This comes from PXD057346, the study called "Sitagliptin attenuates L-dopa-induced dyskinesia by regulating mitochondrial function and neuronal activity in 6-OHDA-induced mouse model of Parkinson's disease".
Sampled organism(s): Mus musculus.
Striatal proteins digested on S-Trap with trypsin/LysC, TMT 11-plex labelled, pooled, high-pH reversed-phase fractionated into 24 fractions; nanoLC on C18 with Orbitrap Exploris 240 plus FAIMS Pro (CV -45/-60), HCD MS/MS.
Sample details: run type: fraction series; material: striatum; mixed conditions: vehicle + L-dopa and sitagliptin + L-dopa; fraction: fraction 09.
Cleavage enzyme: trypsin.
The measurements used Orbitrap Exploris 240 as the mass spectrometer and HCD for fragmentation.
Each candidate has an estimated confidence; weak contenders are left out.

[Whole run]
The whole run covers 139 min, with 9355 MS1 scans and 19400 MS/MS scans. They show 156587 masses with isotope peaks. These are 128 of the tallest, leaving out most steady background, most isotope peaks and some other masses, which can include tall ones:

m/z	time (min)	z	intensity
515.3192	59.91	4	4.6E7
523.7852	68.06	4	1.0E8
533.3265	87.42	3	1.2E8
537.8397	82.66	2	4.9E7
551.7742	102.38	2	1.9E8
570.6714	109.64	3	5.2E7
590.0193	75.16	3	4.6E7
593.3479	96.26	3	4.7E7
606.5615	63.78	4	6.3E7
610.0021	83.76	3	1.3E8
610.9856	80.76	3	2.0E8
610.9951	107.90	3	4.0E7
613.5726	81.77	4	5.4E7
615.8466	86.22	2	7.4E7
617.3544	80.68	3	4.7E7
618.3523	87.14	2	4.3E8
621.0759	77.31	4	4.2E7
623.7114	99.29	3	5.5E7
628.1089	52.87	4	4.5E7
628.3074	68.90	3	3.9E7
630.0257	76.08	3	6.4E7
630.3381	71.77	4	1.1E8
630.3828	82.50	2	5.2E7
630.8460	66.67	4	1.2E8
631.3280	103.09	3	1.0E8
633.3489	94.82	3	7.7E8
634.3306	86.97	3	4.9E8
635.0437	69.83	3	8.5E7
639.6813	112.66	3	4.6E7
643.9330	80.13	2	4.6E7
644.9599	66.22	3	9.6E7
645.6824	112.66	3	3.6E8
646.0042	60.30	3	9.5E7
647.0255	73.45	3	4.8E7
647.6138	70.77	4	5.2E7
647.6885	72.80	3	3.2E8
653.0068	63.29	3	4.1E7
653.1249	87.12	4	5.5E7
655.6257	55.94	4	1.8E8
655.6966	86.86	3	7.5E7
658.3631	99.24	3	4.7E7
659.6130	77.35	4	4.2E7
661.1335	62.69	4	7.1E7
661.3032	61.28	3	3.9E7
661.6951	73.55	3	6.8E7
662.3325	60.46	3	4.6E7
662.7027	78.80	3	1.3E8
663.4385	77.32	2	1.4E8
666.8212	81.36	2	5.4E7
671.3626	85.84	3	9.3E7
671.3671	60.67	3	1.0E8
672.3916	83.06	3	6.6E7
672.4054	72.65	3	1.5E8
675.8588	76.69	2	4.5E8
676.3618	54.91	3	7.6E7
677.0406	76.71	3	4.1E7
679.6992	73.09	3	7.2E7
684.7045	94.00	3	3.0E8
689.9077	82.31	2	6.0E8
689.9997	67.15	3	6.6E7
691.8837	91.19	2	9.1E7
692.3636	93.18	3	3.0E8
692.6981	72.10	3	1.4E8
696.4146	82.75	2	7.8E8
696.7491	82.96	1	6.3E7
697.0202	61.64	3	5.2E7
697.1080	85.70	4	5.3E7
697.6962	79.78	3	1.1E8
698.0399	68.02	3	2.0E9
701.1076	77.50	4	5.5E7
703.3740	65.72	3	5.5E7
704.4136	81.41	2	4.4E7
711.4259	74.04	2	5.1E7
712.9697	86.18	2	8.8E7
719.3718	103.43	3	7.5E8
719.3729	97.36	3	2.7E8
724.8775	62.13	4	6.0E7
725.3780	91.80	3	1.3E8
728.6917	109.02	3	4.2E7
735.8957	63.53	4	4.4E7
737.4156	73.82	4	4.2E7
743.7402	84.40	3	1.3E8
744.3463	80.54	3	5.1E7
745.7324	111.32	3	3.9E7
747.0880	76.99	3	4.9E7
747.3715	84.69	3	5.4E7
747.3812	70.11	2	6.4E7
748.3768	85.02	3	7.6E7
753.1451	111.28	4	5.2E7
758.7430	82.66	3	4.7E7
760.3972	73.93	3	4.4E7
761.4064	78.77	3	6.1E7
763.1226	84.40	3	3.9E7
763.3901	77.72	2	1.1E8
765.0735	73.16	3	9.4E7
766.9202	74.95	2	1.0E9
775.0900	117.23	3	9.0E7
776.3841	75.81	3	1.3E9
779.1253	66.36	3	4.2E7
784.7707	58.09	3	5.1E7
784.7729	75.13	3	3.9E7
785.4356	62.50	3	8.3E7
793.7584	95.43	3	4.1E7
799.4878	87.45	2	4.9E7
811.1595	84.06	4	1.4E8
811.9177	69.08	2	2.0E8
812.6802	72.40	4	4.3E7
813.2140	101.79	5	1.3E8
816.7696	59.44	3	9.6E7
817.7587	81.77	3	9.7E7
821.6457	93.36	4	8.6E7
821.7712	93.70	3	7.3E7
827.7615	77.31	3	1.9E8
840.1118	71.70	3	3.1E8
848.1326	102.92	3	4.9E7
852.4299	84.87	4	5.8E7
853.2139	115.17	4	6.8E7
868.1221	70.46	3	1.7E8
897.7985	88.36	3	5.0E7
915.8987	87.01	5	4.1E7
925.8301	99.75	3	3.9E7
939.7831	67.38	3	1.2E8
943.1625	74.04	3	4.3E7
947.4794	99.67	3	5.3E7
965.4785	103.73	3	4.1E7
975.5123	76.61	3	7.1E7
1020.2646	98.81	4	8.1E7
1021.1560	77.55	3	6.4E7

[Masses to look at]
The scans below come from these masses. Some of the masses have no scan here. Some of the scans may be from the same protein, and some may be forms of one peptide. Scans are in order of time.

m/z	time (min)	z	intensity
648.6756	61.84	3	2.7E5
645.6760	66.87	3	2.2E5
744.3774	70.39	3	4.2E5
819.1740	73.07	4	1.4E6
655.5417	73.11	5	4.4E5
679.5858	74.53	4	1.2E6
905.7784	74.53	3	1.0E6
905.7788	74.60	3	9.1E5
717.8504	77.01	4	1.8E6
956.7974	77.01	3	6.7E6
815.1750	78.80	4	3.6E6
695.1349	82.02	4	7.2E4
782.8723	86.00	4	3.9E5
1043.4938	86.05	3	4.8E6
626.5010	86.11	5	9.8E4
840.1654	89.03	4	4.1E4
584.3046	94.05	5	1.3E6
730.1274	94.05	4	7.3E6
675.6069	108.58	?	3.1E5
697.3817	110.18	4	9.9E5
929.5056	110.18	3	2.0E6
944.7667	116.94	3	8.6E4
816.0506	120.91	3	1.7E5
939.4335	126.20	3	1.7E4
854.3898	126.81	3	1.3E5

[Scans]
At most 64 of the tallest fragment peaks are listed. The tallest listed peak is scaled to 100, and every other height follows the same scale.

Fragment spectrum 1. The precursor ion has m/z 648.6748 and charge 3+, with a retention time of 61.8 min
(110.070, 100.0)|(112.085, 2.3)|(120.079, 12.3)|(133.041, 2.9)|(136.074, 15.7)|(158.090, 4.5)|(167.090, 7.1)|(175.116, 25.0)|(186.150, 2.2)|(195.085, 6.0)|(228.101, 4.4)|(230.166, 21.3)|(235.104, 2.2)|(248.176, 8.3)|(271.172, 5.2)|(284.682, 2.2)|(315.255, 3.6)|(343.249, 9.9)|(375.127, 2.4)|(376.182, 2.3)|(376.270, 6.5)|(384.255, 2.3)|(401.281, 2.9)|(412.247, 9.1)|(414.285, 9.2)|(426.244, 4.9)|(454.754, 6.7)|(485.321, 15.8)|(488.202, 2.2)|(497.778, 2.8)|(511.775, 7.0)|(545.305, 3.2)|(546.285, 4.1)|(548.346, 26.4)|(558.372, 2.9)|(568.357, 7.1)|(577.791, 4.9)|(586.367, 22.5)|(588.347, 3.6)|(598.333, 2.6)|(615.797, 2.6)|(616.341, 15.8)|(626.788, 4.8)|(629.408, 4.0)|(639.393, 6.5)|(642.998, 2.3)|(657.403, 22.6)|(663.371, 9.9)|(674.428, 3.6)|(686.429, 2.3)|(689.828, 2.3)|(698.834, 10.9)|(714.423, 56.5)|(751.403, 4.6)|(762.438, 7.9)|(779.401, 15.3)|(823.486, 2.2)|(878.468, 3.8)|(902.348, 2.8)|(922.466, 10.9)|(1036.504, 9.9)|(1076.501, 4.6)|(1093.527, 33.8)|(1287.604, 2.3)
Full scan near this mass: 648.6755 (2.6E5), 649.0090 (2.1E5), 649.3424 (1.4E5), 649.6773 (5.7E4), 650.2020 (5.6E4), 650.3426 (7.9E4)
Peak annotations: 175.116 -> y1 +R, 401.281 -> y3 +LI, 548.346 -> y4 +F, 663.371 -> y5 +D, 762.438 -> y6 +V, 922.466 -> y7 +C(+57.02), 1036.504 -> y8 +N, 1093.527 -> y9 +G, 615.797 -> y10²⁺ +H, 1287.604 -> y11 +G, 343.249 -> b1 +(+229.16)-I, 414.285 -> b2 +A, 485.321 -> b3 +A, 586.367 -> b4 +T, 657.403 -> b5 +A, 714.423 -> b6 +G, 426.244 -> b7²⁺ +H, 454.754 -> b8²⁺ +G, 511.775 -> b9²⁺ +N, 698.834 -> b12²⁺ +C(+57.02)VD, 158.090 -> y1-NH3, 271.172 -> y2-NH3, 384.255 -> y3-NH3, 1076.501 -> y9-NH3, 568.357 -> b4-H2O, 639.393 -> b5-H2O, 689.828 -> b12-H2O²⁺, 315.255 -> a1, 558.372 -> a4, 629.408 -> a5, 686.429 -> a6, 642.998 -> precursor-NH3³⁺, 167.090 -> internal-GH-CO, 195.085 -> internal-GH, 375.127 -> internal-C(+57.02)VD, 376.182 -> internal-DFL, 110.070 -> H immonium, 112.085 -> R-NH3 immonium, 120.079 -> F immonium, 133.041 -> C(cam) immonium, 230.166 -> whole tag
Peptide call: (+229.16)-IAATAGHGNC(+57.02)VDFLIR
Confidence: 99%
Alternatives: none close
Source protein: Ankyrin repeat and SOCS box protein 1 (Asb1, Q9WV74)

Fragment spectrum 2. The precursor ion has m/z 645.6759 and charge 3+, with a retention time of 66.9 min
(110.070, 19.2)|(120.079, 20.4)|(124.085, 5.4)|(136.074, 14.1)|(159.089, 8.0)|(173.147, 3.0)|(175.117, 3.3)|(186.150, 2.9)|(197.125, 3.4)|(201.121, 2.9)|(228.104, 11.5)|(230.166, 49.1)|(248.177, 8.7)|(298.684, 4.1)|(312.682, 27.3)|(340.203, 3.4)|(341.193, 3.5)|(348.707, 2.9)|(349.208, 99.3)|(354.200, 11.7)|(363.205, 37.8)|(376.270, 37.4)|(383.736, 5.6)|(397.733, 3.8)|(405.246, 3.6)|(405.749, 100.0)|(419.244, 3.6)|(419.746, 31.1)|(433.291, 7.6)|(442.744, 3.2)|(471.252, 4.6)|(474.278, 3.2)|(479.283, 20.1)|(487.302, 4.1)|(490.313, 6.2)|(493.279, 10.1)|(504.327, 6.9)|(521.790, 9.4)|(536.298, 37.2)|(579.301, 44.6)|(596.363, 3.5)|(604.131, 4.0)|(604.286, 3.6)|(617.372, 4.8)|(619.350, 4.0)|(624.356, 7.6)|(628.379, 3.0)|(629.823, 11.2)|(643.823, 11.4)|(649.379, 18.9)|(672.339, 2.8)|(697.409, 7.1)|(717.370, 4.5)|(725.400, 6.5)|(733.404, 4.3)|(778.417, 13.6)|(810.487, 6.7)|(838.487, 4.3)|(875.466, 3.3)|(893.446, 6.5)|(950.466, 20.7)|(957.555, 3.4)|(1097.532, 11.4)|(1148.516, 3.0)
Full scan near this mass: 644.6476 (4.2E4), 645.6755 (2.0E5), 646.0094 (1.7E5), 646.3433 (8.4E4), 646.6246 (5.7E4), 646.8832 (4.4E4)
Peak annotations: 376.270 -> y1 +K(+229.16), 536.298 -> y2 +C(+57.02), 649.379 -> y3 +L, 778.417 -> y4 +E, 893.446 -> y5 +D, 950.466 -> y6 +G, 1097.532 -> y7 +F, 624.356 -> b3 +(+229.16)-SLH(+57.02), 312.682 -> b3²⁺, 725.400 -> b4 +T, 363.205 -> b4²⁺, 838.487 -> b5 +L, 419.746 -> b5²⁺, 493.279 -> b6²⁺ +F, 521.790 -> b7²⁺ +G, 579.301 -> b8²⁺ +D, 643.823 -> b9²⁺ +E, 354.200 -> b4-H2O²⁺, 596.363 -> a3, 697.409 -> a4, 810.487 -> a5, 110.070 -> H immonium, 120.079 -> F immonium, 230.166 -> whole tag
Peptide call: (+229.16)-SLH(+57.02)TLFGDELC(+57.02)K(+229.16)
Confidence: 45%
Alternatives: none close
Source protein: Albumin (ALB, P02769, Bos taurus), a common contaminant, if the peptide is right

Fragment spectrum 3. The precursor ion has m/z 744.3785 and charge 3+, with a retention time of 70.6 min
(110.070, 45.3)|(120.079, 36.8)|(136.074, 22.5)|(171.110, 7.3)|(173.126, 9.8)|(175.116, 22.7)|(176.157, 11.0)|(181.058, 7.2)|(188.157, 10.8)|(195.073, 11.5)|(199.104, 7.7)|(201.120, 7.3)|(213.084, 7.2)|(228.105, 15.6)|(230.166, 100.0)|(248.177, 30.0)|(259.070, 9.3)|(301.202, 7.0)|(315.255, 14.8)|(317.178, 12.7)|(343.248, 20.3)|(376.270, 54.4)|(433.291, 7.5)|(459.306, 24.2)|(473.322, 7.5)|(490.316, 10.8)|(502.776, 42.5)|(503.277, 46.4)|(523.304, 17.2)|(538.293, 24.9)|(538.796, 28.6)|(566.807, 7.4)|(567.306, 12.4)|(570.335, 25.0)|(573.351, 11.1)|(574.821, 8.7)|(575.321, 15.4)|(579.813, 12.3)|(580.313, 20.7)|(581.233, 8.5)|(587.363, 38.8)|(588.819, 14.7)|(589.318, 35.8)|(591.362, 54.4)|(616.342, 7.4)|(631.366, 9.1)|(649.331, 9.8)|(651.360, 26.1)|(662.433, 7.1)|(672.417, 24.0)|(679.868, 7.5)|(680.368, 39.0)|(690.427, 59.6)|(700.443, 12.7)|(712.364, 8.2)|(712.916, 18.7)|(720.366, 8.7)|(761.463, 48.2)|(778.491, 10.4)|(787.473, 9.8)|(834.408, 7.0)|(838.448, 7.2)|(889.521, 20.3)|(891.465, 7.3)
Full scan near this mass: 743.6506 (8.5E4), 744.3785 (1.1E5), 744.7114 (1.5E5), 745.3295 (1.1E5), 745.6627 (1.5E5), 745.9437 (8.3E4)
Peak annotations: 376.270 -> y1 +K(+229.16), 523.304 -> y2 +M(+15.99), 651.360 -> y3 +Q, 343.248 -> b1 +(+229.16)-I, 490.316 -> b2 +F, 591.362 -> b3 +T, 690.427 -> b4 +V, 761.463 -> b5 +A, 889.521 -> b6 +Q, 459.306 -> y2-CH4SO, 587.363 -> y3-CH4SO, 700.443 -> y4-CH4SO, 787.473 -> y5-CH4SO, 573.351 -> b3-H2O, 672.417 -> b4-H2O, 315.255 -> a1, 662.433 -> a4, 120.079 -> F immonium, 230.166 -> whole tag
Peptide call: (+229.16)-IFTVAQM(+15.99)DDNSIQM(+15.99)K(+229.16)
Confidence: 99%
Alternatives: none close
Source protein: Solute carrier family 12 member 5 (Slc12a5, Q91V14) (or a close relative)

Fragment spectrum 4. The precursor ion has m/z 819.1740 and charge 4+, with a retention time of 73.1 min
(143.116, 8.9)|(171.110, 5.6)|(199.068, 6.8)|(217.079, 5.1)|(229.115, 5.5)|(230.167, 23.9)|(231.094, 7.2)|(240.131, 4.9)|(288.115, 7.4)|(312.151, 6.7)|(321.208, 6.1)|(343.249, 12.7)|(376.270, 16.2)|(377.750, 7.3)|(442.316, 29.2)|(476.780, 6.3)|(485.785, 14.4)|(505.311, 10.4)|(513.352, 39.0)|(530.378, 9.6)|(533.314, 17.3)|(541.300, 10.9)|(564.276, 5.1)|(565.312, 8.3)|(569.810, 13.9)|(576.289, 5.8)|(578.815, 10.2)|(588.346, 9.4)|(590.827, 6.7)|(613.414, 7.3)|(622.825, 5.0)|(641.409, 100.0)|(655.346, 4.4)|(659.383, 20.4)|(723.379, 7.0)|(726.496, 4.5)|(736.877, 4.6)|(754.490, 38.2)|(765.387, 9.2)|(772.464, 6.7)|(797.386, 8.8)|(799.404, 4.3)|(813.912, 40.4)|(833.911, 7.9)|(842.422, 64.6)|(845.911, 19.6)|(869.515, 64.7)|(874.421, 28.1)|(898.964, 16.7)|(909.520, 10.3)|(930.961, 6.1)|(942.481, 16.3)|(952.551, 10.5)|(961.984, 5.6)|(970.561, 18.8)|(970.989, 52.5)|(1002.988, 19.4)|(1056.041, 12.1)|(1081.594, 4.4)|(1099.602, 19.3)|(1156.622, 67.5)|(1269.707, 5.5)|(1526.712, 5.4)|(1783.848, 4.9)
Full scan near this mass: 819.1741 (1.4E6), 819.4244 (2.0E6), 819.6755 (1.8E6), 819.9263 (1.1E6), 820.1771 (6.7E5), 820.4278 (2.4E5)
Peak annotations: 376.270 -> y1 +K(+229.16), 505.311 -> y2 +E, 723.379 -> y4 +AM(+15.99), 565.312 -> y7²⁺ +RHI, 622.825 -> y8²⁺ +D, 797.386 -> y11²⁺ +GYE, 845.911 -> y12²⁺ +P, 564.276 -> y12³⁺, 874.421 -> y13²⁺ +G, 930.961 -> y14²⁺ +L, 1002.988 -> y16²⁺ +GS, 343.249 -> b1 +(+229.16)-L, 442.316 -> b2 +V, 513.352 -> b3 +A, 641.409 -> b4 +Q, 754.490 -> b5 +L, 869.515 -> b6 +D, 970.561 -> b7 +T, 1099.602 -> b8 +E, 1156.622 -> b9 +G, 1269.707 -> b10 +I, 588.346 -> y3-CH4SO, 659.383 -> y4-CH4SO, 772.464 -> y5-CH4SO, 909.520 -> y6-CH4SO, 533.314 -> y7-CH4SO²⁺, 590.827 -> y8-CH4SO²⁺, 765.387 -> y11-CH4SO²⁺, 813.912 -> y12-CH4SO²⁺, 842.422 -> y13-CH4SO²⁺, 898.964 -> y14-CH4SO²⁺, 970.989 -> y16-CH4SO²⁺, 952.551 -> b7-H2O, 1081.594 -> b8-H2O, 613.414 -> a4, 726.496 -> a5, 143.116 -> internal-VA-CO, 171.110 -> internal-VA, 199.068 -> internal-DT-H2O, 217.079 -> internal-DT, 229.115 -> internal-LD, 231.094 -> internal-TE, 288.115 -> internal-TEG, 230.167 -> whole tag
Peptide call: (+229.16)-LVAQLDTEGIGSLGPGYEDRHIAM(+15.99)EK(+229.16)
Confidence: 99%
Alternatives: none close
Source protein: Immunoglobulin superfamily member 8 (Igsf8, Q8R366)

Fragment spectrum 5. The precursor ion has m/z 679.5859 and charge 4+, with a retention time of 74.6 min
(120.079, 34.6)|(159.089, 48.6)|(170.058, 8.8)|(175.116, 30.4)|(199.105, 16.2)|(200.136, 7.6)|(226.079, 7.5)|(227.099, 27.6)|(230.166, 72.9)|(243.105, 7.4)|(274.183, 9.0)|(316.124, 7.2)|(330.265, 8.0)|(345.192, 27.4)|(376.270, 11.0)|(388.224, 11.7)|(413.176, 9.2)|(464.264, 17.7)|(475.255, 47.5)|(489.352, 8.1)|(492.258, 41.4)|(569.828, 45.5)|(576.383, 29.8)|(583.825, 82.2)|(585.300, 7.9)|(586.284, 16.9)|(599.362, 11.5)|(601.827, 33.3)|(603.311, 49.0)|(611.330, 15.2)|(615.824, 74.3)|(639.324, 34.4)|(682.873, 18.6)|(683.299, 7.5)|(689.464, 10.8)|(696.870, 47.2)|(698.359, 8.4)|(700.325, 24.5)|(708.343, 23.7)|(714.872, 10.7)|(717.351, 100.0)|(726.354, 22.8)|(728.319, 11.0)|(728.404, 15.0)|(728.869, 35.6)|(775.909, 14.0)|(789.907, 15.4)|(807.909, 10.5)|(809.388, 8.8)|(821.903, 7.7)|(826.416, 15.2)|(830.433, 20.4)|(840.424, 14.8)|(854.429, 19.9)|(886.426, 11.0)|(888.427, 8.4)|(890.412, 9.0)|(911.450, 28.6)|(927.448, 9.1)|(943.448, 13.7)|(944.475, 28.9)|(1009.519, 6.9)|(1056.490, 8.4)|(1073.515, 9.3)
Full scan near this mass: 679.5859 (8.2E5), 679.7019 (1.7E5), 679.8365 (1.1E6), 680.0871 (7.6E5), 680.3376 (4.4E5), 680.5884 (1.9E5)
Peak annotations: 175.116 -> y1 +R, 274.183 -> y2 +V, 388.224 -> y3 +N, 475.255 -> y4 +S, 603.311 -> y5 +Q, 717.351 -> y6 +N, 830.433 -> y7 +L, 944.475 -> y8 +N, 1073.515 -> y9 +E, 345.192 -> b1 +(+229.16)-D, 492.258 -> b2 +F, 639.324 -> b3 +F, 726.354 -> b4 +S, 615.824 -> b6²⁺ +M(+15.99)K(+229.16), 728.869 -> b8²⁺ +PE, 821.903 -> b9²⁺ +W, 886.426 -> b10²⁺ +E, 943.448 -> b11²⁺ +N, 585.300 -> y5-H2O, 586.284 -> y5-NH3, 700.325 -> y6-NH3, 927.448 -> y8-NH3, 1056.490 -> y9-NH3, 708.343 -> b4-H2O, 809.388 -> b5-CH4SO, 464.264 -> a2, 611.330 -> a3, 698.359 -> a4, 199.105 -> internal-PE-CO, 227.099 -> internal-PE, 243.105 -> internal-NQ, 316.124 -> internal-EW, 413.176 -> internal-PEW, 120.079 -> F immonium, 159.089 -> W immonium, 230.166 -> whole tag
Peptide call: (+229.16)-DFFSM(+15.99)K(+229.16)PEWENLNQSNVR
Confidence: 99%
Alternatives: none close
Source protein: Solute carrier family 12 member 5 (Slc12a5, Q91V14)

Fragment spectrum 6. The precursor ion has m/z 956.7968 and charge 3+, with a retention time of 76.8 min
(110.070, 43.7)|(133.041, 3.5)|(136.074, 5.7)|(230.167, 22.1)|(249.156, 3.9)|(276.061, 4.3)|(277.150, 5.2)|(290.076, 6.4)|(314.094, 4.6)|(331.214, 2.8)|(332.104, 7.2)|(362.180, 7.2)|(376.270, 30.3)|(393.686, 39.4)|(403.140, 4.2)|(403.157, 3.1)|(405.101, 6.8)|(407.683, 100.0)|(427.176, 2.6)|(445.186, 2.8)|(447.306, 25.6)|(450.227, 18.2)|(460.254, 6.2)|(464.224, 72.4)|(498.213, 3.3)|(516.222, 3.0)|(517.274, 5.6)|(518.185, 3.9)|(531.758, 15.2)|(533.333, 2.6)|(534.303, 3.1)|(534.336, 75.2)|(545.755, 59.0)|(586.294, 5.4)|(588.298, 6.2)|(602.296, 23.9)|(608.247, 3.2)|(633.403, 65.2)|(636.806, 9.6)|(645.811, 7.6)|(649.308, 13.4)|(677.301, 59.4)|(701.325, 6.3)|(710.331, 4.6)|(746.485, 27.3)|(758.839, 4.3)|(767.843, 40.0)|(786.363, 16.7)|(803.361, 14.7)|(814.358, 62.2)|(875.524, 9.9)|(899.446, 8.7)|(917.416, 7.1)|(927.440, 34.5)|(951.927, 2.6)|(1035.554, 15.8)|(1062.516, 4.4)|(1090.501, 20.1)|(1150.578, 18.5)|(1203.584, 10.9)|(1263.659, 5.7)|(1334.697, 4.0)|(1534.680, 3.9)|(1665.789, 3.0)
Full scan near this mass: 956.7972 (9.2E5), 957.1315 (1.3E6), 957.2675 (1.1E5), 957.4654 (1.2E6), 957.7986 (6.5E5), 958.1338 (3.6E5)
Peak annotations: 376.270 -> y1 +K(+229.16), 447.306 -> y2 +A, 534.336 -> y3 +S, 633.403 -> y4 +V, 746.485 -> y5 +I, 875.524 -> y6 +E, 1035.554 -> y7 +C(+57.02), 1150.578 -> y8 +D, 1263.659 -> y9 +L, 1334.697 -> y10 +A, 1665.789 -> y13 +SED, 331.214 -> b1 +(+229.16)-T, 460.254 -> b2 +E, 517.274 -> b3 +G, 677.301 -> b4 +C(+57.02), 814.358 -> b5 +H, 407.683 -> b5²⁺, 927.440 -> b6 +L, 464.224 -> b6²⁺, 1090.501 -> b7 +Y, 545.755 -> b7²⁺, 1203.584 -> b8 +L, 602.296 -> b8²⁺, 645.811 -> b9²⁺ +S, 710.331 -> b10²⁺ +E, 1534.680 -> b11 +D, 767.843 -> b11²⁺, 803.361 -> b12²⁺ +A, 917.416 -> b14²⁺ +LD, 636.806 -> b9-H2O²⁺, 701.325 -> b10-H2O²⁺, 758.839 -> b11-H2O²⁺, 649.308 -> a4, 786.363 -> a5, 899.446 -> a6, 249.156 -> internal-LY-CO, 276.061 -> internal-DC(+57.02), 277.150 -> internal-LY, 290.076 -> internal-C(+57.02)E, 314.094 -> internal-SED-H2O, 332.104 -> internal-SED, 403.140 -> internal-SEDA, 403.157 -> internal-C(+57.02)EI, 405.101 -> internal-DC(+57.02)E, 445.186 -> internal-LSED, 518.185 -> internal-LDC(+57.02)E, 110.070 -> H immonium, 133.041 -> C(cam) immonium, 136.074 -> Y immonium, 230.167 -> whole tag
Peptide call: (+229.16)-TEGC(+57.02)HLYLSEDALDC(+57.02)EIVSAK(+229.16)
Confidence: 99%
Alternatives: none close
Source protein: Adenylyl cyclase-associated protein 2 (Cap2, Q9CYT6)

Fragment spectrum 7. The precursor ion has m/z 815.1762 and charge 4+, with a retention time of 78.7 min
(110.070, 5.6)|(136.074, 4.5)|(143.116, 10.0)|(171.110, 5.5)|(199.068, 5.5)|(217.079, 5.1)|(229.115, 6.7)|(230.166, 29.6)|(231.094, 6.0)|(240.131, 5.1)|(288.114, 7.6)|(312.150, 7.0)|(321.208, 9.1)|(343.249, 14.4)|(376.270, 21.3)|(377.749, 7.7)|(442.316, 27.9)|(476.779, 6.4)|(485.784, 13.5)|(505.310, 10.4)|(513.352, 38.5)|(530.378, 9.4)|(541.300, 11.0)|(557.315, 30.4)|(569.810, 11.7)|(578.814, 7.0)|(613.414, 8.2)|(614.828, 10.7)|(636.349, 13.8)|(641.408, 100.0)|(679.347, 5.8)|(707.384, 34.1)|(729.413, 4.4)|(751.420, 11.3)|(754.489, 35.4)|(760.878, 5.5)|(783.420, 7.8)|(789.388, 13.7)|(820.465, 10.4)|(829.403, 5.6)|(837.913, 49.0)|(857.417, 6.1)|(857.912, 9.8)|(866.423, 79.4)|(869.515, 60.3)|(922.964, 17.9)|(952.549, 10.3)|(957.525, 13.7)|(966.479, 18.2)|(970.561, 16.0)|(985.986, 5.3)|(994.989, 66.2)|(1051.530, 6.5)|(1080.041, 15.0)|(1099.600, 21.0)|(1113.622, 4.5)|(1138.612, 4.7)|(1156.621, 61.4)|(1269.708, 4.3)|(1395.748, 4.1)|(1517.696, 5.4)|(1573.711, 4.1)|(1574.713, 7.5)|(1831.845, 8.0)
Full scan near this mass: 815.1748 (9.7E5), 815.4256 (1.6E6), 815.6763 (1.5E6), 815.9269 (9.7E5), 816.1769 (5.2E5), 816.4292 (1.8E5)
Against scan 4, the neutral mass is about 15.99 Da lighter. The peaks in common include that scan's b5, b6, b7, b8, b9, b10, y1 and y2. Shifted by that mass, divided by the ion's charge: that scan's y4 to 707.384, y7²⁺ to 557.315, y8²⁺ to 614.828, y11²⁺ to 789.388, y12²⁺ to 837.913.
Peak annotations: 376.270 -> y1 +K(+229.16), 505.310 -> y2 +E, 636.349 -> y3 +M, 707.384 -> y4 +A, 820.465 -> y5 +I, 957.525 -> y6 +H, 1113.622 -> y7 +R, 557.315 -> y7²⁺, 614.828 -> y8²⁺ +D, 679.347 -> y9²⁺ +E, 760.878 -> y10²⁺ +Y, 789.388 -> y11²⁺ +G, 837.913 -> y12²⁺ +P, 866.423 -> y13²⁺ +G, 922.964 -> y14²⁺ +L, 966.479 -> y15²⁺ +S, 994.989 -> y16²⁺ +G, 1051.530 -> y17²⁺ +I, 1080.041 -> y18²⁺ +G, 343.249 -> b1 +(+229.16)-L, 442.316 -> b2 +V, 513.352 -> b3 +A, 641.408 -> b4 +Q, 754.489 -> b5 +L, 869.515 -> b6 +D, 970.561 -> b7 +T, 1099.600 -> b8 +E, 1156.621 -> b9 +G, 1269.708 -> b10 +I, 829.403 -> y12-NH3²⁺, 857.417 -> y13-H2O²⁺, 857.912 -> y13-NH3²⁺, 985.986 -> y16-H2O²⁺, 952.549 -> b7-H2O, 1138.612 -> b9-H2O, 1395.748 -> b12-H2O, 613.414 -> a4, 143.116 -> internal-VA-CO, 171.110 -> internal-VA, 199.068 -> internal-DT-H2O, 217.079 -> internal-DT, 229.115 -> internal-LD, 231.094 -> internal-TE, 288.114 -> internal-TEG, 110.070 -> H immonium, 136.074 -> Y immonium, 230.166 -> whole tag
Peptide call: (+229.16)-LVAQLDTEGIGSLGPGYEDRHIAMEK(+229.16)
Confidence: 99%
Alternatives: none close
Source protein: Immunoglobulin superfamily member 8 (Igsf8, Q8R366)

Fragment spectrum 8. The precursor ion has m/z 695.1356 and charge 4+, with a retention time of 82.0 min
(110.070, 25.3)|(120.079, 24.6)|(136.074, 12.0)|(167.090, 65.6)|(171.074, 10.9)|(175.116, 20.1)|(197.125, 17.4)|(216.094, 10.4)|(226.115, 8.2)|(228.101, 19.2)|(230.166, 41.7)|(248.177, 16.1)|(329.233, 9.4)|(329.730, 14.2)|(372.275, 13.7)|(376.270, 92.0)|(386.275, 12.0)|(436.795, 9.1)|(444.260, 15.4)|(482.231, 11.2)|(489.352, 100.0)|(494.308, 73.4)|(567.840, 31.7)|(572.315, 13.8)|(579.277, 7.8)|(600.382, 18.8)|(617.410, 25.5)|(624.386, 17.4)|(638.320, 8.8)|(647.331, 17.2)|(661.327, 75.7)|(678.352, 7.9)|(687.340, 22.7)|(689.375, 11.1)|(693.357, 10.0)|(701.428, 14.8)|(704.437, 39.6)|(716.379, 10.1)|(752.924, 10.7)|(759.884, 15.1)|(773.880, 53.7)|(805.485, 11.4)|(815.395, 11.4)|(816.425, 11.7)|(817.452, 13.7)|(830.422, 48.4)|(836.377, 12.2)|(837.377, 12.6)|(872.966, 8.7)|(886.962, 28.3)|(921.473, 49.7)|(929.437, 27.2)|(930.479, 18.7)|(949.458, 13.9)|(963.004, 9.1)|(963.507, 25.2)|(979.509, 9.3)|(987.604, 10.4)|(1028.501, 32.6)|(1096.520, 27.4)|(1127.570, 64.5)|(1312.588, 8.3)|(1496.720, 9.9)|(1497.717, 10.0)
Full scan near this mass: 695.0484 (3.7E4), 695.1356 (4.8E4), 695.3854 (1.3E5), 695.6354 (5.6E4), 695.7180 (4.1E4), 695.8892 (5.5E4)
Peak annotations: 376.270 -> y1 +K(+229.16), 489.352 -> y2 +L, 617.410 -> y3 +Q, 704.437 -> y4 +S, 805.485 -> y5 +T, 329.233 -> b1 +(+229.16)-V, 444.260 -> b2 +D, 572.315 -> b3 +Q, 687.340 -> b4 +D, 815.395 -> b5 +Q, 929.437 -> b6 +N, 1028.501 -> b7 +V, 1127.570 -> b8 +V, 661.327 -> b9²⁺ +H(+57.02), 773.880 -> b11²⁺ +PQ, 830.422 -> b12²⁺ +L, 886.962 -> b13²⁺ +L, 930.479 -> b14²⁺ +S, 600.382 -> y3-NH3, 921.473 -> b14-H2O²⁺, 216.094 -> internal-SQ, 226.115 -> internal-PQ, 110.070 -> H immonium, 230.166 -> whole tag
Peptide call: (+229.16)-VDQDQNVVH(+57.02)PQLLSLTSQLK(+229.16)
Confidence: 90%
Alternatives: none close
Source protein: Solute carrier family 12 member 5 (Slc12a5, Q91V14)

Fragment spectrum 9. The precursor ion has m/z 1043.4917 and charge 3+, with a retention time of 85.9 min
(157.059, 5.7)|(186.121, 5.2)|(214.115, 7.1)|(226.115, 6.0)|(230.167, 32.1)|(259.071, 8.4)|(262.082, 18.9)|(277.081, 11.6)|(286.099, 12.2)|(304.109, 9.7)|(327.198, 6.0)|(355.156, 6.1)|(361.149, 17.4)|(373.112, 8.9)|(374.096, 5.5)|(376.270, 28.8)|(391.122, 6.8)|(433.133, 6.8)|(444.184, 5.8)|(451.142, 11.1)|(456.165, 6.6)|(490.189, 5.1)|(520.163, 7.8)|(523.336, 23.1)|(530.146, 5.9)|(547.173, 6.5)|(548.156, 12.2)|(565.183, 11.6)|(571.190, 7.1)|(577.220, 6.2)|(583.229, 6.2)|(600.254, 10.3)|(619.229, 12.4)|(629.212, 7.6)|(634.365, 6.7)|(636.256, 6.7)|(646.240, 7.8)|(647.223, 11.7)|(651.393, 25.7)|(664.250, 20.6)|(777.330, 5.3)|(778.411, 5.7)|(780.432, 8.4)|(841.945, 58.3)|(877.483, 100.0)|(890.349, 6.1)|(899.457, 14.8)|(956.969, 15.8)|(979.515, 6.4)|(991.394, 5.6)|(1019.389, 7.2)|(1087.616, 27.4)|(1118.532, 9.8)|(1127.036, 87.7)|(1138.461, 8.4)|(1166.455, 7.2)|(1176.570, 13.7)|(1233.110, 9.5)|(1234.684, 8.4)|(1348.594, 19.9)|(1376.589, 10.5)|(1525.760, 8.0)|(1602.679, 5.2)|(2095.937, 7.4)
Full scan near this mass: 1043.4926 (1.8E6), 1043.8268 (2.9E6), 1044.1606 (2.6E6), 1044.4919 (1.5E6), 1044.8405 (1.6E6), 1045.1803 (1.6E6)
Peak annotations: 376.270 -> y1 +K(+229.16), 523.336 -> y2 +F, 651.393 -> y3 +Q, 780.432 -> y4 +E, 877.483 -> y5 +P, 1087.616 -> y7 +PI, 1234.684 -> y8 +F, 841.945 -> y11²⁺ +YRE, 899.457 -> y12²⁺ +D, 956.969 -> y13²⁺ +D, 1127.036 -> y16²⁺ +PQD, 1176.570 -> y17²⁺ +V, 1233.110 -> y18²⁺ +L, 304.109 -> b3 +SSE, 451.142 -> b4 +M(+15.99), 565.183 -> b5 +N, 664.250 -> b6 +V, 777.330 -> b7 +L, 634.365 -> y3-NH3, 1118.532 -> y16-NH3²⁺, 157.059 -> b2-H2O, 286.099 -> b3-H2O, 433.133 -> b4-H2O, 547.173 -> b5-H2O, 548.156 -> b5-NH3, 600.254 -> b6-CH4SO, 646.240 -> b6-H2O, 647.223 -> b6-NH3, 636.256 -> a6, 186.121 -> internal-NV-CO, 214.115 -> internal-NV, 226.115 -> internal-PQ, 259.071 -> internal-EM(+15.99)-H2O, 262.082 -> internal-M(+15.99)N, 277.081 -> internal-EM(+15.99), 327.198 -> internal-NVL, 355.156 -> internal-PEQ, 361.149 -> internal-M(+15.99)NV, 373.112 -> internal-EM(+15.99)N-H2O, 391.122 -> internal-EM(+15.99)N, 456.165 -> internal-PQDD, 490.189 -> internal-EM(+15.99)NV, 571.190 -> internal-PQDDD, 230.167 -> whole tag
Peptide call: SSEM(+15.99)NVLVPQDDDYREFPIPEQFK(+229.16)
Confidence: 99%
Alternatives: none close
Source protein: Adenylyl cyclase-associated protein 2 (Cap2, Q9CYT6)

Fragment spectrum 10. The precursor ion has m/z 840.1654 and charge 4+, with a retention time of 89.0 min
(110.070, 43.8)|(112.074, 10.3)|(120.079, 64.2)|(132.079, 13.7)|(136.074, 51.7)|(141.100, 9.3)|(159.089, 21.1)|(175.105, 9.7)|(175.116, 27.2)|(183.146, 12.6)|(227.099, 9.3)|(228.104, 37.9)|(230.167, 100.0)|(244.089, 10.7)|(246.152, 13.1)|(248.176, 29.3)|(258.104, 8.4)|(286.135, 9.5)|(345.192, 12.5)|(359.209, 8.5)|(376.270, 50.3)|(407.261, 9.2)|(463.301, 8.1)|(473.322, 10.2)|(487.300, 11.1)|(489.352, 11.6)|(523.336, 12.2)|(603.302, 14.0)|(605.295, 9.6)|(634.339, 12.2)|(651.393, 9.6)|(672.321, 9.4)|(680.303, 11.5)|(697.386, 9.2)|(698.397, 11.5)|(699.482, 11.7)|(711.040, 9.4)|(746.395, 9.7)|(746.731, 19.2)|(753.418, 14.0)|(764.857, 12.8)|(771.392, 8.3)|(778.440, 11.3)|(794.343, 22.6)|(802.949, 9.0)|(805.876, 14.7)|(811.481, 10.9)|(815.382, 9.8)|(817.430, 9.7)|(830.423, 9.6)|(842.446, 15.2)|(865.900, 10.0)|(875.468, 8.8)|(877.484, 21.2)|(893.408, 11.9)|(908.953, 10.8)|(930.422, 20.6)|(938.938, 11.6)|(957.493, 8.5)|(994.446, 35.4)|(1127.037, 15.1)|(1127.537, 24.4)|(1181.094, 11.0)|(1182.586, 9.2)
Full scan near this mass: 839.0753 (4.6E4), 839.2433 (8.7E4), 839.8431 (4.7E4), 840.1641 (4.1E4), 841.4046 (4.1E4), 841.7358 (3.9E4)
Against scan 9, the neutral mass is about 229.18 Da heavier. The peaks in common include that scan's y1, y2, y3, y5 and y16²⁺.
Peak annotations: 376.270 -> y1 +K(+229.16), 523.336 -> y2 +F, 651.393 -> y3 +Q, 877.484 -> y5 +PE, 1127.037 -> y16²⁺, 680.303 -> b4, 794.343 -> b5 +N, 893.408 -> b6 +V, 120.079 -> F immonium, 136.074 -> Y immonium, 230.167 -> whole tag, 1127.537 -> y16²⁺+i
Peptide call: (+229.16)-SSEM(+15.99)NVLVPQDDDYREFPIPEQFK(+229.16)
Confidence: 90%
Alternatives: none close
Source protein: Adenylyl cyclase-associated protein 2 (Cap2, Q9CYT6)

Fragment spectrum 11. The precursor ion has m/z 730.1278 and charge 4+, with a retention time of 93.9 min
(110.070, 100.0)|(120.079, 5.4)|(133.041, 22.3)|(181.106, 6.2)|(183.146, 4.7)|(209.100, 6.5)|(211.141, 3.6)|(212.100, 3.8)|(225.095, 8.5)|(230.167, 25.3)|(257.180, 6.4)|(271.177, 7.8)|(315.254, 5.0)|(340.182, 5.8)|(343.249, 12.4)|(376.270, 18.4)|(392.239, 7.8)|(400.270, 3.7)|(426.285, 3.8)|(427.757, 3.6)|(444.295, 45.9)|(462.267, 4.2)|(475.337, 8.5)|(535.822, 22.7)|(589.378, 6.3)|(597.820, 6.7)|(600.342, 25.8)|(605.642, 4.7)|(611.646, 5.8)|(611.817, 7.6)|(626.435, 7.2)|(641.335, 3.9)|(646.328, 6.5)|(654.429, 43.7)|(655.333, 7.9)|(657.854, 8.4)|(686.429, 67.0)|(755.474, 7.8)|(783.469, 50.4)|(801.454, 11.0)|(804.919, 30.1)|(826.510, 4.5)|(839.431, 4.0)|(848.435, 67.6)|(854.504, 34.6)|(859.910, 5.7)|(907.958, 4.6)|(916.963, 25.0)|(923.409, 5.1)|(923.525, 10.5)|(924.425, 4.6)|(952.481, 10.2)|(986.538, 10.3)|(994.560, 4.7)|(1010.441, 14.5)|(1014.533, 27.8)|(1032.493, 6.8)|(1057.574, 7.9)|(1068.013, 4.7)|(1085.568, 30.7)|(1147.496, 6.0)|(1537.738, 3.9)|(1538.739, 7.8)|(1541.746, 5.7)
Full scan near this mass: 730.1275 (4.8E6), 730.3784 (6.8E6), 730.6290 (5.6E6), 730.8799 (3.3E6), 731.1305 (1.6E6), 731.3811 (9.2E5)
Peak annotations: 376.270 -> y1 +K(+229.16), 475.337 -> y2 +V, 589.378 -> y3 +N, 686.429 -> y4 +P, 801.454 -> y5 +D, 535.822 -> y7²⁺ +LR, 600.342 -> y8²⁺ +E, 657.854 -> y9²⁺ +D, 804.919 -> y11²⁺ +FF, 848.435 -> y12²⁺ +S, 916.963 -> y13²⁺ +H, 611.646 -> y13³⁺, 952.481 -> y14²⁺ +A, 1032.493 -> y15²⁺ +C(+57.02), 1068.013 -> y16²⁺ +A, 343.249 -> b1 +(+229.16)-L, 444.295 -> b2 +T, 654.429 -> b4 +PL, 783.469 -> b5 +E, 854.504 -> b6 +A, 1014.533 -> b7 +C(+57.02), 1085.568 -> b8 +A, 611.817 -> b9²⁺ +H, 655.333 -> b10²⁺ +S, 859.910 -> b13²⁺ +FFD, 924.425 -> b14²⁺ +E, 839.431 -> y12-H2O²⁺, 907.958 -> y13-H2O²⁺, 426.285 -> b2-H2O, 646.328 -> b10-H2O²⁺, 315.254 -> a1, 626.435 -> a4, 755.474 -> a5, 826.510 -> a6, 986.538 -> a7, 1057.574 -> a8, 181.106 -> internal-AH-CO, 183.146 -> internal-PL-CO, 209.100 -> internal-AH, 211.141 -> internal-PL, 212.100 -> internal-PN, 225.095 -> internal-HS, 340.182 -> internal-PLE, 110.070 -> H immonium, 120.079 -> F immonium, 133.041 -> C(cam) immonium, 230.167 -> whole tag
Peptide call: (+229.16)-LTPLEAC(+57.02)AHSFFDELRDPNVK(+229.16)
Confidence: 99%
Alternatives: none close
Source protein: Glycogen synthase kinase-3 beta (Gsk3b, Q9WV60)

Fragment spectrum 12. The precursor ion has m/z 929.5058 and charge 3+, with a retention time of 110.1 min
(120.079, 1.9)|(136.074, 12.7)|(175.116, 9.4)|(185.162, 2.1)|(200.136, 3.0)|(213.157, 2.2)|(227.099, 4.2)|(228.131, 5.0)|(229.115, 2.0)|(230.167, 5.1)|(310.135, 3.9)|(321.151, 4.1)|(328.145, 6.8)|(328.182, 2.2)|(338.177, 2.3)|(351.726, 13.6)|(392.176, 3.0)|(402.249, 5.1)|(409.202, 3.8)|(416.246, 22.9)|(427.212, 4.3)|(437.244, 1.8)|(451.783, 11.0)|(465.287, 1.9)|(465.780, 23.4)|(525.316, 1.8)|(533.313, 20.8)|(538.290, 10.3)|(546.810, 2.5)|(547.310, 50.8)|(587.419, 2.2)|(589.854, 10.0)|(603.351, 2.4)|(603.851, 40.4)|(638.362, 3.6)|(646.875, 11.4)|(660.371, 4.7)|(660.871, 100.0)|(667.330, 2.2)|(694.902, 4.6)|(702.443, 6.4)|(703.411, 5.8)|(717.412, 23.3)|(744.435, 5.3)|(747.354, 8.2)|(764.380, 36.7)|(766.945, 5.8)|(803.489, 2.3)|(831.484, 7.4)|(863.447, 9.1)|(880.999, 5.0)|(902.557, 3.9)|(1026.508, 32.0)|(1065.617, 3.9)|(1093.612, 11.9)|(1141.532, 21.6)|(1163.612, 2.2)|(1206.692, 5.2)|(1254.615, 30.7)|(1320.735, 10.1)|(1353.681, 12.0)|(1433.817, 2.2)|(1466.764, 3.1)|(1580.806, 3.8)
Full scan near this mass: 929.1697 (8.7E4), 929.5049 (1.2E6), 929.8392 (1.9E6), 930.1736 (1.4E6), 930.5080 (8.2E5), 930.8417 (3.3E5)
Peak annotations: 175.116 -> y1 +R, 338.177 -> y2 +Y, 437.244 -> y3 +V, 538.290 -> y4 +T, 667.330 -> y5 +E, 764.380 -> y6 +P, 863.447 -> y7 +V, 1026.508 -> y8 +Y, 1141.532 -> y9 +D, 1254.615 -> y10 +L, 1353.681 -> y11 +V, 1466.764 -> y12 +L, 1580.806 -> y13 +N, 587.419 -> b1 +(+229.16)-K(+229.16), 702.443 -> b2 +D, 351.726 -> b2²⁺, 831.484 -> b3 +E, 416.246 -> b3²⁺, 465.780 -> b4²⁺ +V, 1093.612 -> b5 +Y, 547.310 -> b5²⁺, 1206.692 -> b6 +L, 603.851 -> b6²⁺, 1320.735 -> b7 +N, 660.871 -> b7²⁺, 1433.817 -> b8 +L, 717.412 -> b8²⁺, 766.945 -> b9²⁺ +V, 880.999 -> b11²⁺ +LD, 321.151 -> y2-NH3, 747.354 -> y6-NH3, 803.489 -> a3, 1065.617 -> a5, 185.162 -> internal-LV-CO, 200.136 -> internal-LN-CO, 213.157 -> internal-LV, 227.099 -> internal-PE, 228.131 -> internal-LN, 229.115 -> internal-EV, 310.135 -> internal-PET-H2O, 328.145 -> internal-PET, 328.182 -> internal-VLD, 392.176 -> internal-EVY, 427.212 -> internal-VPET, 136.074 -> Y immonium, 230.167 -> whole tag
Peptide call: (+229.16)-K(+229.16)DEVYLNLVLDYVPETVYR
Confidence: 99%
Alternatives: none close
Source protein: Glycogen synthase kinase-3 beta (Gsk3b, Q9WV60)

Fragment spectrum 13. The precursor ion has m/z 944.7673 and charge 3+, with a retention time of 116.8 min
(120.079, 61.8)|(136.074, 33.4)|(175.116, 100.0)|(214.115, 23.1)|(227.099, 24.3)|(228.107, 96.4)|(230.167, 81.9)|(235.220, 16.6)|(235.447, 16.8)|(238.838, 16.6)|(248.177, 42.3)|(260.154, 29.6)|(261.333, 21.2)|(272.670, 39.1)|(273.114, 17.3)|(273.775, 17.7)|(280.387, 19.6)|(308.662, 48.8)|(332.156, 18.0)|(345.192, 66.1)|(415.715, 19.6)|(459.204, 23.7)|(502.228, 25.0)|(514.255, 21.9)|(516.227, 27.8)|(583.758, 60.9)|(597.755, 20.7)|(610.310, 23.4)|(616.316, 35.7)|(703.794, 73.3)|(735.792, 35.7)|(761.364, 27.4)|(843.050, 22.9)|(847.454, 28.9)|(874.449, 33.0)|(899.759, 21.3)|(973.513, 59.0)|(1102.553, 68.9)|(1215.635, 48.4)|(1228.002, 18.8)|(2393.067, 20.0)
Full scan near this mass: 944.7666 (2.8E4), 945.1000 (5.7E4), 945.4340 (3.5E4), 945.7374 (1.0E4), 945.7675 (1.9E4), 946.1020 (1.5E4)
Peak annotations: 175.116 -> y1 +R, 761.364 -> y6, 874.449 -> y7 +L, 973.513 -> y8 +V, 1102.553 -> y9 +E, 1215.635 -> y10 +L, 345.192 -> b1 +(+229.16)-N(+0.98), 616.316 -> b3 +RN(+0.98), 308.662 -> b3²⁺, 459.204 -> b6²⁺ +GDE, 516.227 -> b7²⁺ +N, 597.755 -> b8²⁺ +Y, 735.792 -> b10²⁺ +M(+15.99)E, 273.114 -> y2-NH3, 514.255 -> y4-NH3, 120.079 -> F immonium, 136.074 -> Y immonium, 230.167 -> whole tag
Peptide call: (+229.16)-N(+0.98)RN(+0.98)GDENYM(+15.99)EFLEVLTEQLDR
Confidence: 99%
Alternatives: none close
Source protein: Solute carrier family 12 member 5 (Slc12a5, Q91V14)

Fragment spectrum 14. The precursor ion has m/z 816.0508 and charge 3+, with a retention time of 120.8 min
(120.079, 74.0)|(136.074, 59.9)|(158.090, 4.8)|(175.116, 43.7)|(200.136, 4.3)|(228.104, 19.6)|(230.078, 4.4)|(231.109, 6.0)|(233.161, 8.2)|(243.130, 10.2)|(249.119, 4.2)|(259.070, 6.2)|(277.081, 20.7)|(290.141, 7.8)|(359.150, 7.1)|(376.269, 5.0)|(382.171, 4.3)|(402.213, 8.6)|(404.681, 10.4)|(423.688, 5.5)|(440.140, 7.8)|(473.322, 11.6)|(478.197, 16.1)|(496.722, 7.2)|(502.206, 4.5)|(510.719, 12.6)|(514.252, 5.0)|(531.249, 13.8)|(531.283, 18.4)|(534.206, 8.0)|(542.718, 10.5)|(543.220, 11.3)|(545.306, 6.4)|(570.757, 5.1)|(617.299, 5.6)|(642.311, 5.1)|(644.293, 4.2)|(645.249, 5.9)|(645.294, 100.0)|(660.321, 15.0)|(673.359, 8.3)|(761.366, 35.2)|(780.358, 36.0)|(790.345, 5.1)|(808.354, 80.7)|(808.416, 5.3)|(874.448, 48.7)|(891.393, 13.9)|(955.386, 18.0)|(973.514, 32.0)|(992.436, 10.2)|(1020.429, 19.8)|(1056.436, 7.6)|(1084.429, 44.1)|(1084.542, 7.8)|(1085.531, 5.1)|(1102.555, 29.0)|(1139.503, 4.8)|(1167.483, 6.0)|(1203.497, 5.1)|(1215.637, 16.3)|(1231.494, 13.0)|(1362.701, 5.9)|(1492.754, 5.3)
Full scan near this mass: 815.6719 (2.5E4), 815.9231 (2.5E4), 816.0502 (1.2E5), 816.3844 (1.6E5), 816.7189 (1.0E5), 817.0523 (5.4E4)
Compared with scan 13, this peptide measures about 386.15 Da lighter. Shared peaks include scan 13's y1, y6, y7, y8, y9 and y10.
Peak annotations: 175.116 -> y1 +R, 290.141 -> y2 +D, 531.283 -> y4 +QL, 660.321 -> y5 +E, 761.366 -> y6 +T, 874.448 -> y7 +L, 973.514 -> y8 +V, 1102.555 -> y9 +E, 1215.637 -> y10 +L, 1362.701 -> y11 +F, 402.213 -> b2 +(+229.16)-GD, 531.249 -> b3 +E, 645.294 -> b4 +N, 808.354 -> b5 +Y, 955.386 -> b6 +M(+15.99), 1084.429 -> b7 +E, 1231.494 -> b8 +F, 158.090 -> y1-NH3, 514.252 -> y4-NH3, 642.311 -> y5-H2O, 1084.542 -> y9-H2O, 1085.531 -> y9-NH3, 790.345 -> b5-H2O, 891.393 -> b6-CH4SO, 1020.429 -> b7-CH4SO, 617.299 -> a4, 780.358 -> a5, 1056.436 -> a7, 1203.497 -> a8, 243.130 -> internal-LE, 259.070 -> internal-M(+15.99)E-H2O, 277.081 -> internal-M(+15.99)E, 359.150 -> internal-TEQ, 440.140 -> internal-YM(+15.99)E, 120.079 -> F immonium, 136.074 -> Y immonium
Peptide call: (+229.16)-GDENYM(+15.99)EFLEVLTEQLDR
Confidence: 99%
Alternatives: none close
Source protein: Solute carrier family 12 member 5 (Slc12a5, Q91V14)

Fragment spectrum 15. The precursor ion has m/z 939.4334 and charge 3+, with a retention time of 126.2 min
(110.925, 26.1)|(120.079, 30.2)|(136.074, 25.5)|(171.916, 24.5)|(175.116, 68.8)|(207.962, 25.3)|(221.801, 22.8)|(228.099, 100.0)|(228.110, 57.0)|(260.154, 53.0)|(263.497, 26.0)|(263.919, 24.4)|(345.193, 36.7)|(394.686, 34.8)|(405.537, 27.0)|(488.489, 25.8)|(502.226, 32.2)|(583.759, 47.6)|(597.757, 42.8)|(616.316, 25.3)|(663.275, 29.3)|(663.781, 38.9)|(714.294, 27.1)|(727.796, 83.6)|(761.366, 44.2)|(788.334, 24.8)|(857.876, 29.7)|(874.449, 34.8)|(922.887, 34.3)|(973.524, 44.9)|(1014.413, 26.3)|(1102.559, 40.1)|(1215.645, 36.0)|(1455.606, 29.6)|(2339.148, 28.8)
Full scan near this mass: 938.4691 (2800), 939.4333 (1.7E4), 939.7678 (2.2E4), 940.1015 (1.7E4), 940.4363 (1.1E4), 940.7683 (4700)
Compared with scan 13, the neutral mass is about 16.00 Da lighter. Shared peaks include scan 13's b3, b8²⁺, y1, y6, y7, y8, y9 and y10. Shifted by that mass, divided by the ion's charge: that scan's b10²⁺ to 727.796.
Peak annotations: 175.116 -> y1 +R, 761.366 -> y6, 874.449 -> y7 +L, 973.524 -> y8 +V, 1102.559 -> y9 +E, 1215.645 -> y10 +L, 345.193 -> b1 +(+229.16)-N(+0.98), 616.316 -> b3 +RN(+0.98), 394.686 -> b5²⁺ +GD, 597.757 -> b8²⁺ +ENY, 663.275 -> b9²⁺ +M, 727.796 -> b10²⁺ +E, 857.876 -> b12²⁺ +FL, 1014.413 -> b7-NH3, 120.079 -> F immonium, 136.074 -> Y immonium, 663.781 -> b9²⁺+i
Peptide call: (+229.16)-N(+0.98)RN(+0.98)GDENYMEFLEVLTEQLDR
Confidence: 99%
Alternatives: none close
Source protein: Solute carrier family 12 member 5 (Slc12a5, Q91V14)

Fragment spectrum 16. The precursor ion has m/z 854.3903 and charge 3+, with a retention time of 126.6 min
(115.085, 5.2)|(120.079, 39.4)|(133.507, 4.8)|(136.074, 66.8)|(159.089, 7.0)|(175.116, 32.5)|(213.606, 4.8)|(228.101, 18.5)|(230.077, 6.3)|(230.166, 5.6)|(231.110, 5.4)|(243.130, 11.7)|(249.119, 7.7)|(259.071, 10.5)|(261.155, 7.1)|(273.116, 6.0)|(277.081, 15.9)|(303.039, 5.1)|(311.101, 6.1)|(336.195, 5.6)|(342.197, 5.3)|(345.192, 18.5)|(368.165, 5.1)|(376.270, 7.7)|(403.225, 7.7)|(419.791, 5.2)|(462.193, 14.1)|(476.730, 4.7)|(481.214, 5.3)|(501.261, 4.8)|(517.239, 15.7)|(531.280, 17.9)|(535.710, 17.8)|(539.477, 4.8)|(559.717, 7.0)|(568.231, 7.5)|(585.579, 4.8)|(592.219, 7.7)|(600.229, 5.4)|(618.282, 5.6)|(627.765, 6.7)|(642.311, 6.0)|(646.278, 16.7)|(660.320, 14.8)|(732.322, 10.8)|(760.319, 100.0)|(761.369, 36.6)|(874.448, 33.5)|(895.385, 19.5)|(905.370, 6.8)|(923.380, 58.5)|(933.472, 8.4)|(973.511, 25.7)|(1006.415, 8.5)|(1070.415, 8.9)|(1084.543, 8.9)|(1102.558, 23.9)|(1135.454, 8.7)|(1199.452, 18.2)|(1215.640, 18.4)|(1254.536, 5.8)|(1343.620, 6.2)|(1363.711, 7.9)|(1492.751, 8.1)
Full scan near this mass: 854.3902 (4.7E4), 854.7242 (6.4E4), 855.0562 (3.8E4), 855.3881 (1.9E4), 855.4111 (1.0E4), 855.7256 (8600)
Compared with scan 13, this peptide measures about 271.13 Da lighter. Recurring here: scan 13's b1, y1, y6, y7, y8, y9 and y10.
Peak annotations: 175.116 -> y1 +R, 403.225 -> y3 +LD, 531.280 -> y4 +Q, 660.320 -> y5 +E, 761.369 -> y6 +T, 874.448 -> y7 +L, 973.511 -> y8 +V, 1102.558 -> y9 +E, 1215.640 -> y10 +L, 345.192 -> b1 +(+229.16)-N(+0.98), 517.239 -> b3 +GD, 646.278 -> b4 +E, 760.319 -> b5 +N, 923.380 -> b6 +Y, 1070.415 -> b7 +M(+15.99), 1199.452 -> b8 +E, 273.116 -> y2-NH3, 642.311 -> y5-H2O, 1084.543 -> y9-H2O, 905.370 -> b6-H2O, 1006.415 -> b7-CH4SO, 1135.454 -> b8-CH4SO, 618.282 -> a4, 732.322 -> a5, 895.385 -> a6, 243.130 -> internal-LE, 259.071 -> internal-M(+15.99)E-H2O, 261.155 -> internal-FL, 277.081 -> internal-M(+15.99)E, 311.101 -> internal-YM(+15.99), 342.197 -> internal-LEV, 120.079 -> F immonium, 136.074 -> Y immonium, 230.166 -> whole tag
Peptide call: (+229.16)-N(+0.98)GDENYM(+15.99)EFLEVLTEQLDR
Confidence: 99%
Alternatives: none close
Source protein: Solute carrier family 12 member 5 (Slc12a5, Q91V14)

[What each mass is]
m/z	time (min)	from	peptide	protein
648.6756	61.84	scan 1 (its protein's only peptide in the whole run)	(+229.16)-IAATAGHGNC(+57.02)VDFLIR	Asb1 (rests on one peptide)
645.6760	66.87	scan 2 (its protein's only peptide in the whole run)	(+229.16)-SLH(+57.02)TLFGDELC(+57.02)K(+229.16) (only a guess)	ALB of Bos taurus, a contaminant, if the peptide is right (rests on one peptide)
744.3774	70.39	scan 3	(+229.16)-IFTVAQM(+15.99)DDNSIQM(+15.99)K(+229.16)	Slc12a5 (or a close relative)
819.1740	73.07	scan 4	(+229.16)-LVAQLDTEGIGSLGPGYEDRHIAM(+15.99)EK(+229.16)	Igsf8
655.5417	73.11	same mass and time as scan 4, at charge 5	(+229.16)-LVAQLDTEGIGSLGPGYEDRHIAM(+15.99)EK(+229.16)	Igsf8
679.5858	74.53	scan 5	(+229.16)-DFFSM(+15.99)K(+229.16)PEWENLNQSNVR	Slc12a5
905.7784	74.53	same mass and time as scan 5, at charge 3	(+229.16)-DFFSM(+15.99)K(+229.16)PEWENLNQSNVR	Slc12a5
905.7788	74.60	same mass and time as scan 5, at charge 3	(+229.16)-DFFSM(+15.99)K(+229.16)PEWENLNQSNVR	Slc12a5
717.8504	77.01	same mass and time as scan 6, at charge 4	(+229.16)-TEGC(+57.02)HLYLSEDALDC(+57.02)EIVSAK(+229.16)	Cap2
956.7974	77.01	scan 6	(+229.16)-TEGC(+57.02)HLYLSEDALDC(+57.02)EIVSAK(+229.16)	Cap2
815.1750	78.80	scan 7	(+229.16)-LVAQLDTEGIGSLGPGYEDRHIAMEK(+229.16)	Igsf8
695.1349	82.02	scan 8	(+229.16)-VDQDQNVVH(+57.02)PQLLSLTSQLK(+229.16)	Slc12a5
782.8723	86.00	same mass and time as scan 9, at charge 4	SSEM(+15.99)NVLVPQDDDYREFPIPEQFK(+229.16)	Cap2
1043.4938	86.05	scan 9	SSEM(+15.99)NVLVPQDDDYREFPIPEQFK(+229.16)	Cap2
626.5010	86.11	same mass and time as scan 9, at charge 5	SSEM(+15.99)NVLVPQDDDYREFPIPEQFK(+229.16)	Cap2
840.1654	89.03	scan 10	(+229.16)-SSEM(+15.99)NVLVPQDDDYREFPIPEQFK(+229.16)	Cap2
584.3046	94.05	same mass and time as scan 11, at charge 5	(+229.16)-LTPLEAC(+57.02)AHSFFDELRDPNVK(+229.16)	Gsk3b
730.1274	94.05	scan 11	(+229.16)-LTPLEAC(+57.02)AHSFFDELRDPNVK(+229.16)	Gsk3b
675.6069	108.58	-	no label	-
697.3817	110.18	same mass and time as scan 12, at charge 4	(+229.16)-K(+229.16)DEVYLNLVLDYVPETVYR	Gsk3b
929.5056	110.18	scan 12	(+229.16)-K(+229.16)DEVYLNLVLDYVPETVYR	Gsk3b
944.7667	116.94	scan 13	(+229.16)-N(+0.98)RN(+0.98)GDENYM(+15.99)EFLEVLTEQLDR	Slc12a5
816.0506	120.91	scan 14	(+229.16)-GDENYM(+15.99)EFLEVLTEQLDR	Slc12a5
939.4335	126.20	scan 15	(+229.16)-N(+0.98)RN(+0.98)GDENYMEFLEVLTEQLDR	Slc12a5
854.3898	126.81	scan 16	(+229.16)-N(+0.98)GDENYM(+15.99)EFLEVLTEQLDR	Slc12a5

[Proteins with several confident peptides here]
- Scans 3, 5, 8, 13, 14, 15 and 16: 6 peptides of Solute carrier family 12 member 5 (Slc12a5, Q91V14). These scans cover residues 703-722, 881-895, 1053-1070 and 1102-1122 of its 1138 residues. 1 of the peptides could also come from a close relative.
- Scans 6, 9 and 10: 2 peptides of Adenylyl cyclase-associated protein 2 (Cap2, Q9CYT6). These scans cover residues 415-459 of its 476 residues.
- Scans 11 and 12: 2 peptides of Glycogen synthase kinase-3 beta (Gsk3b, Q9WV60). These scans cover residues 123-141 and 329-349 of its 420 residues.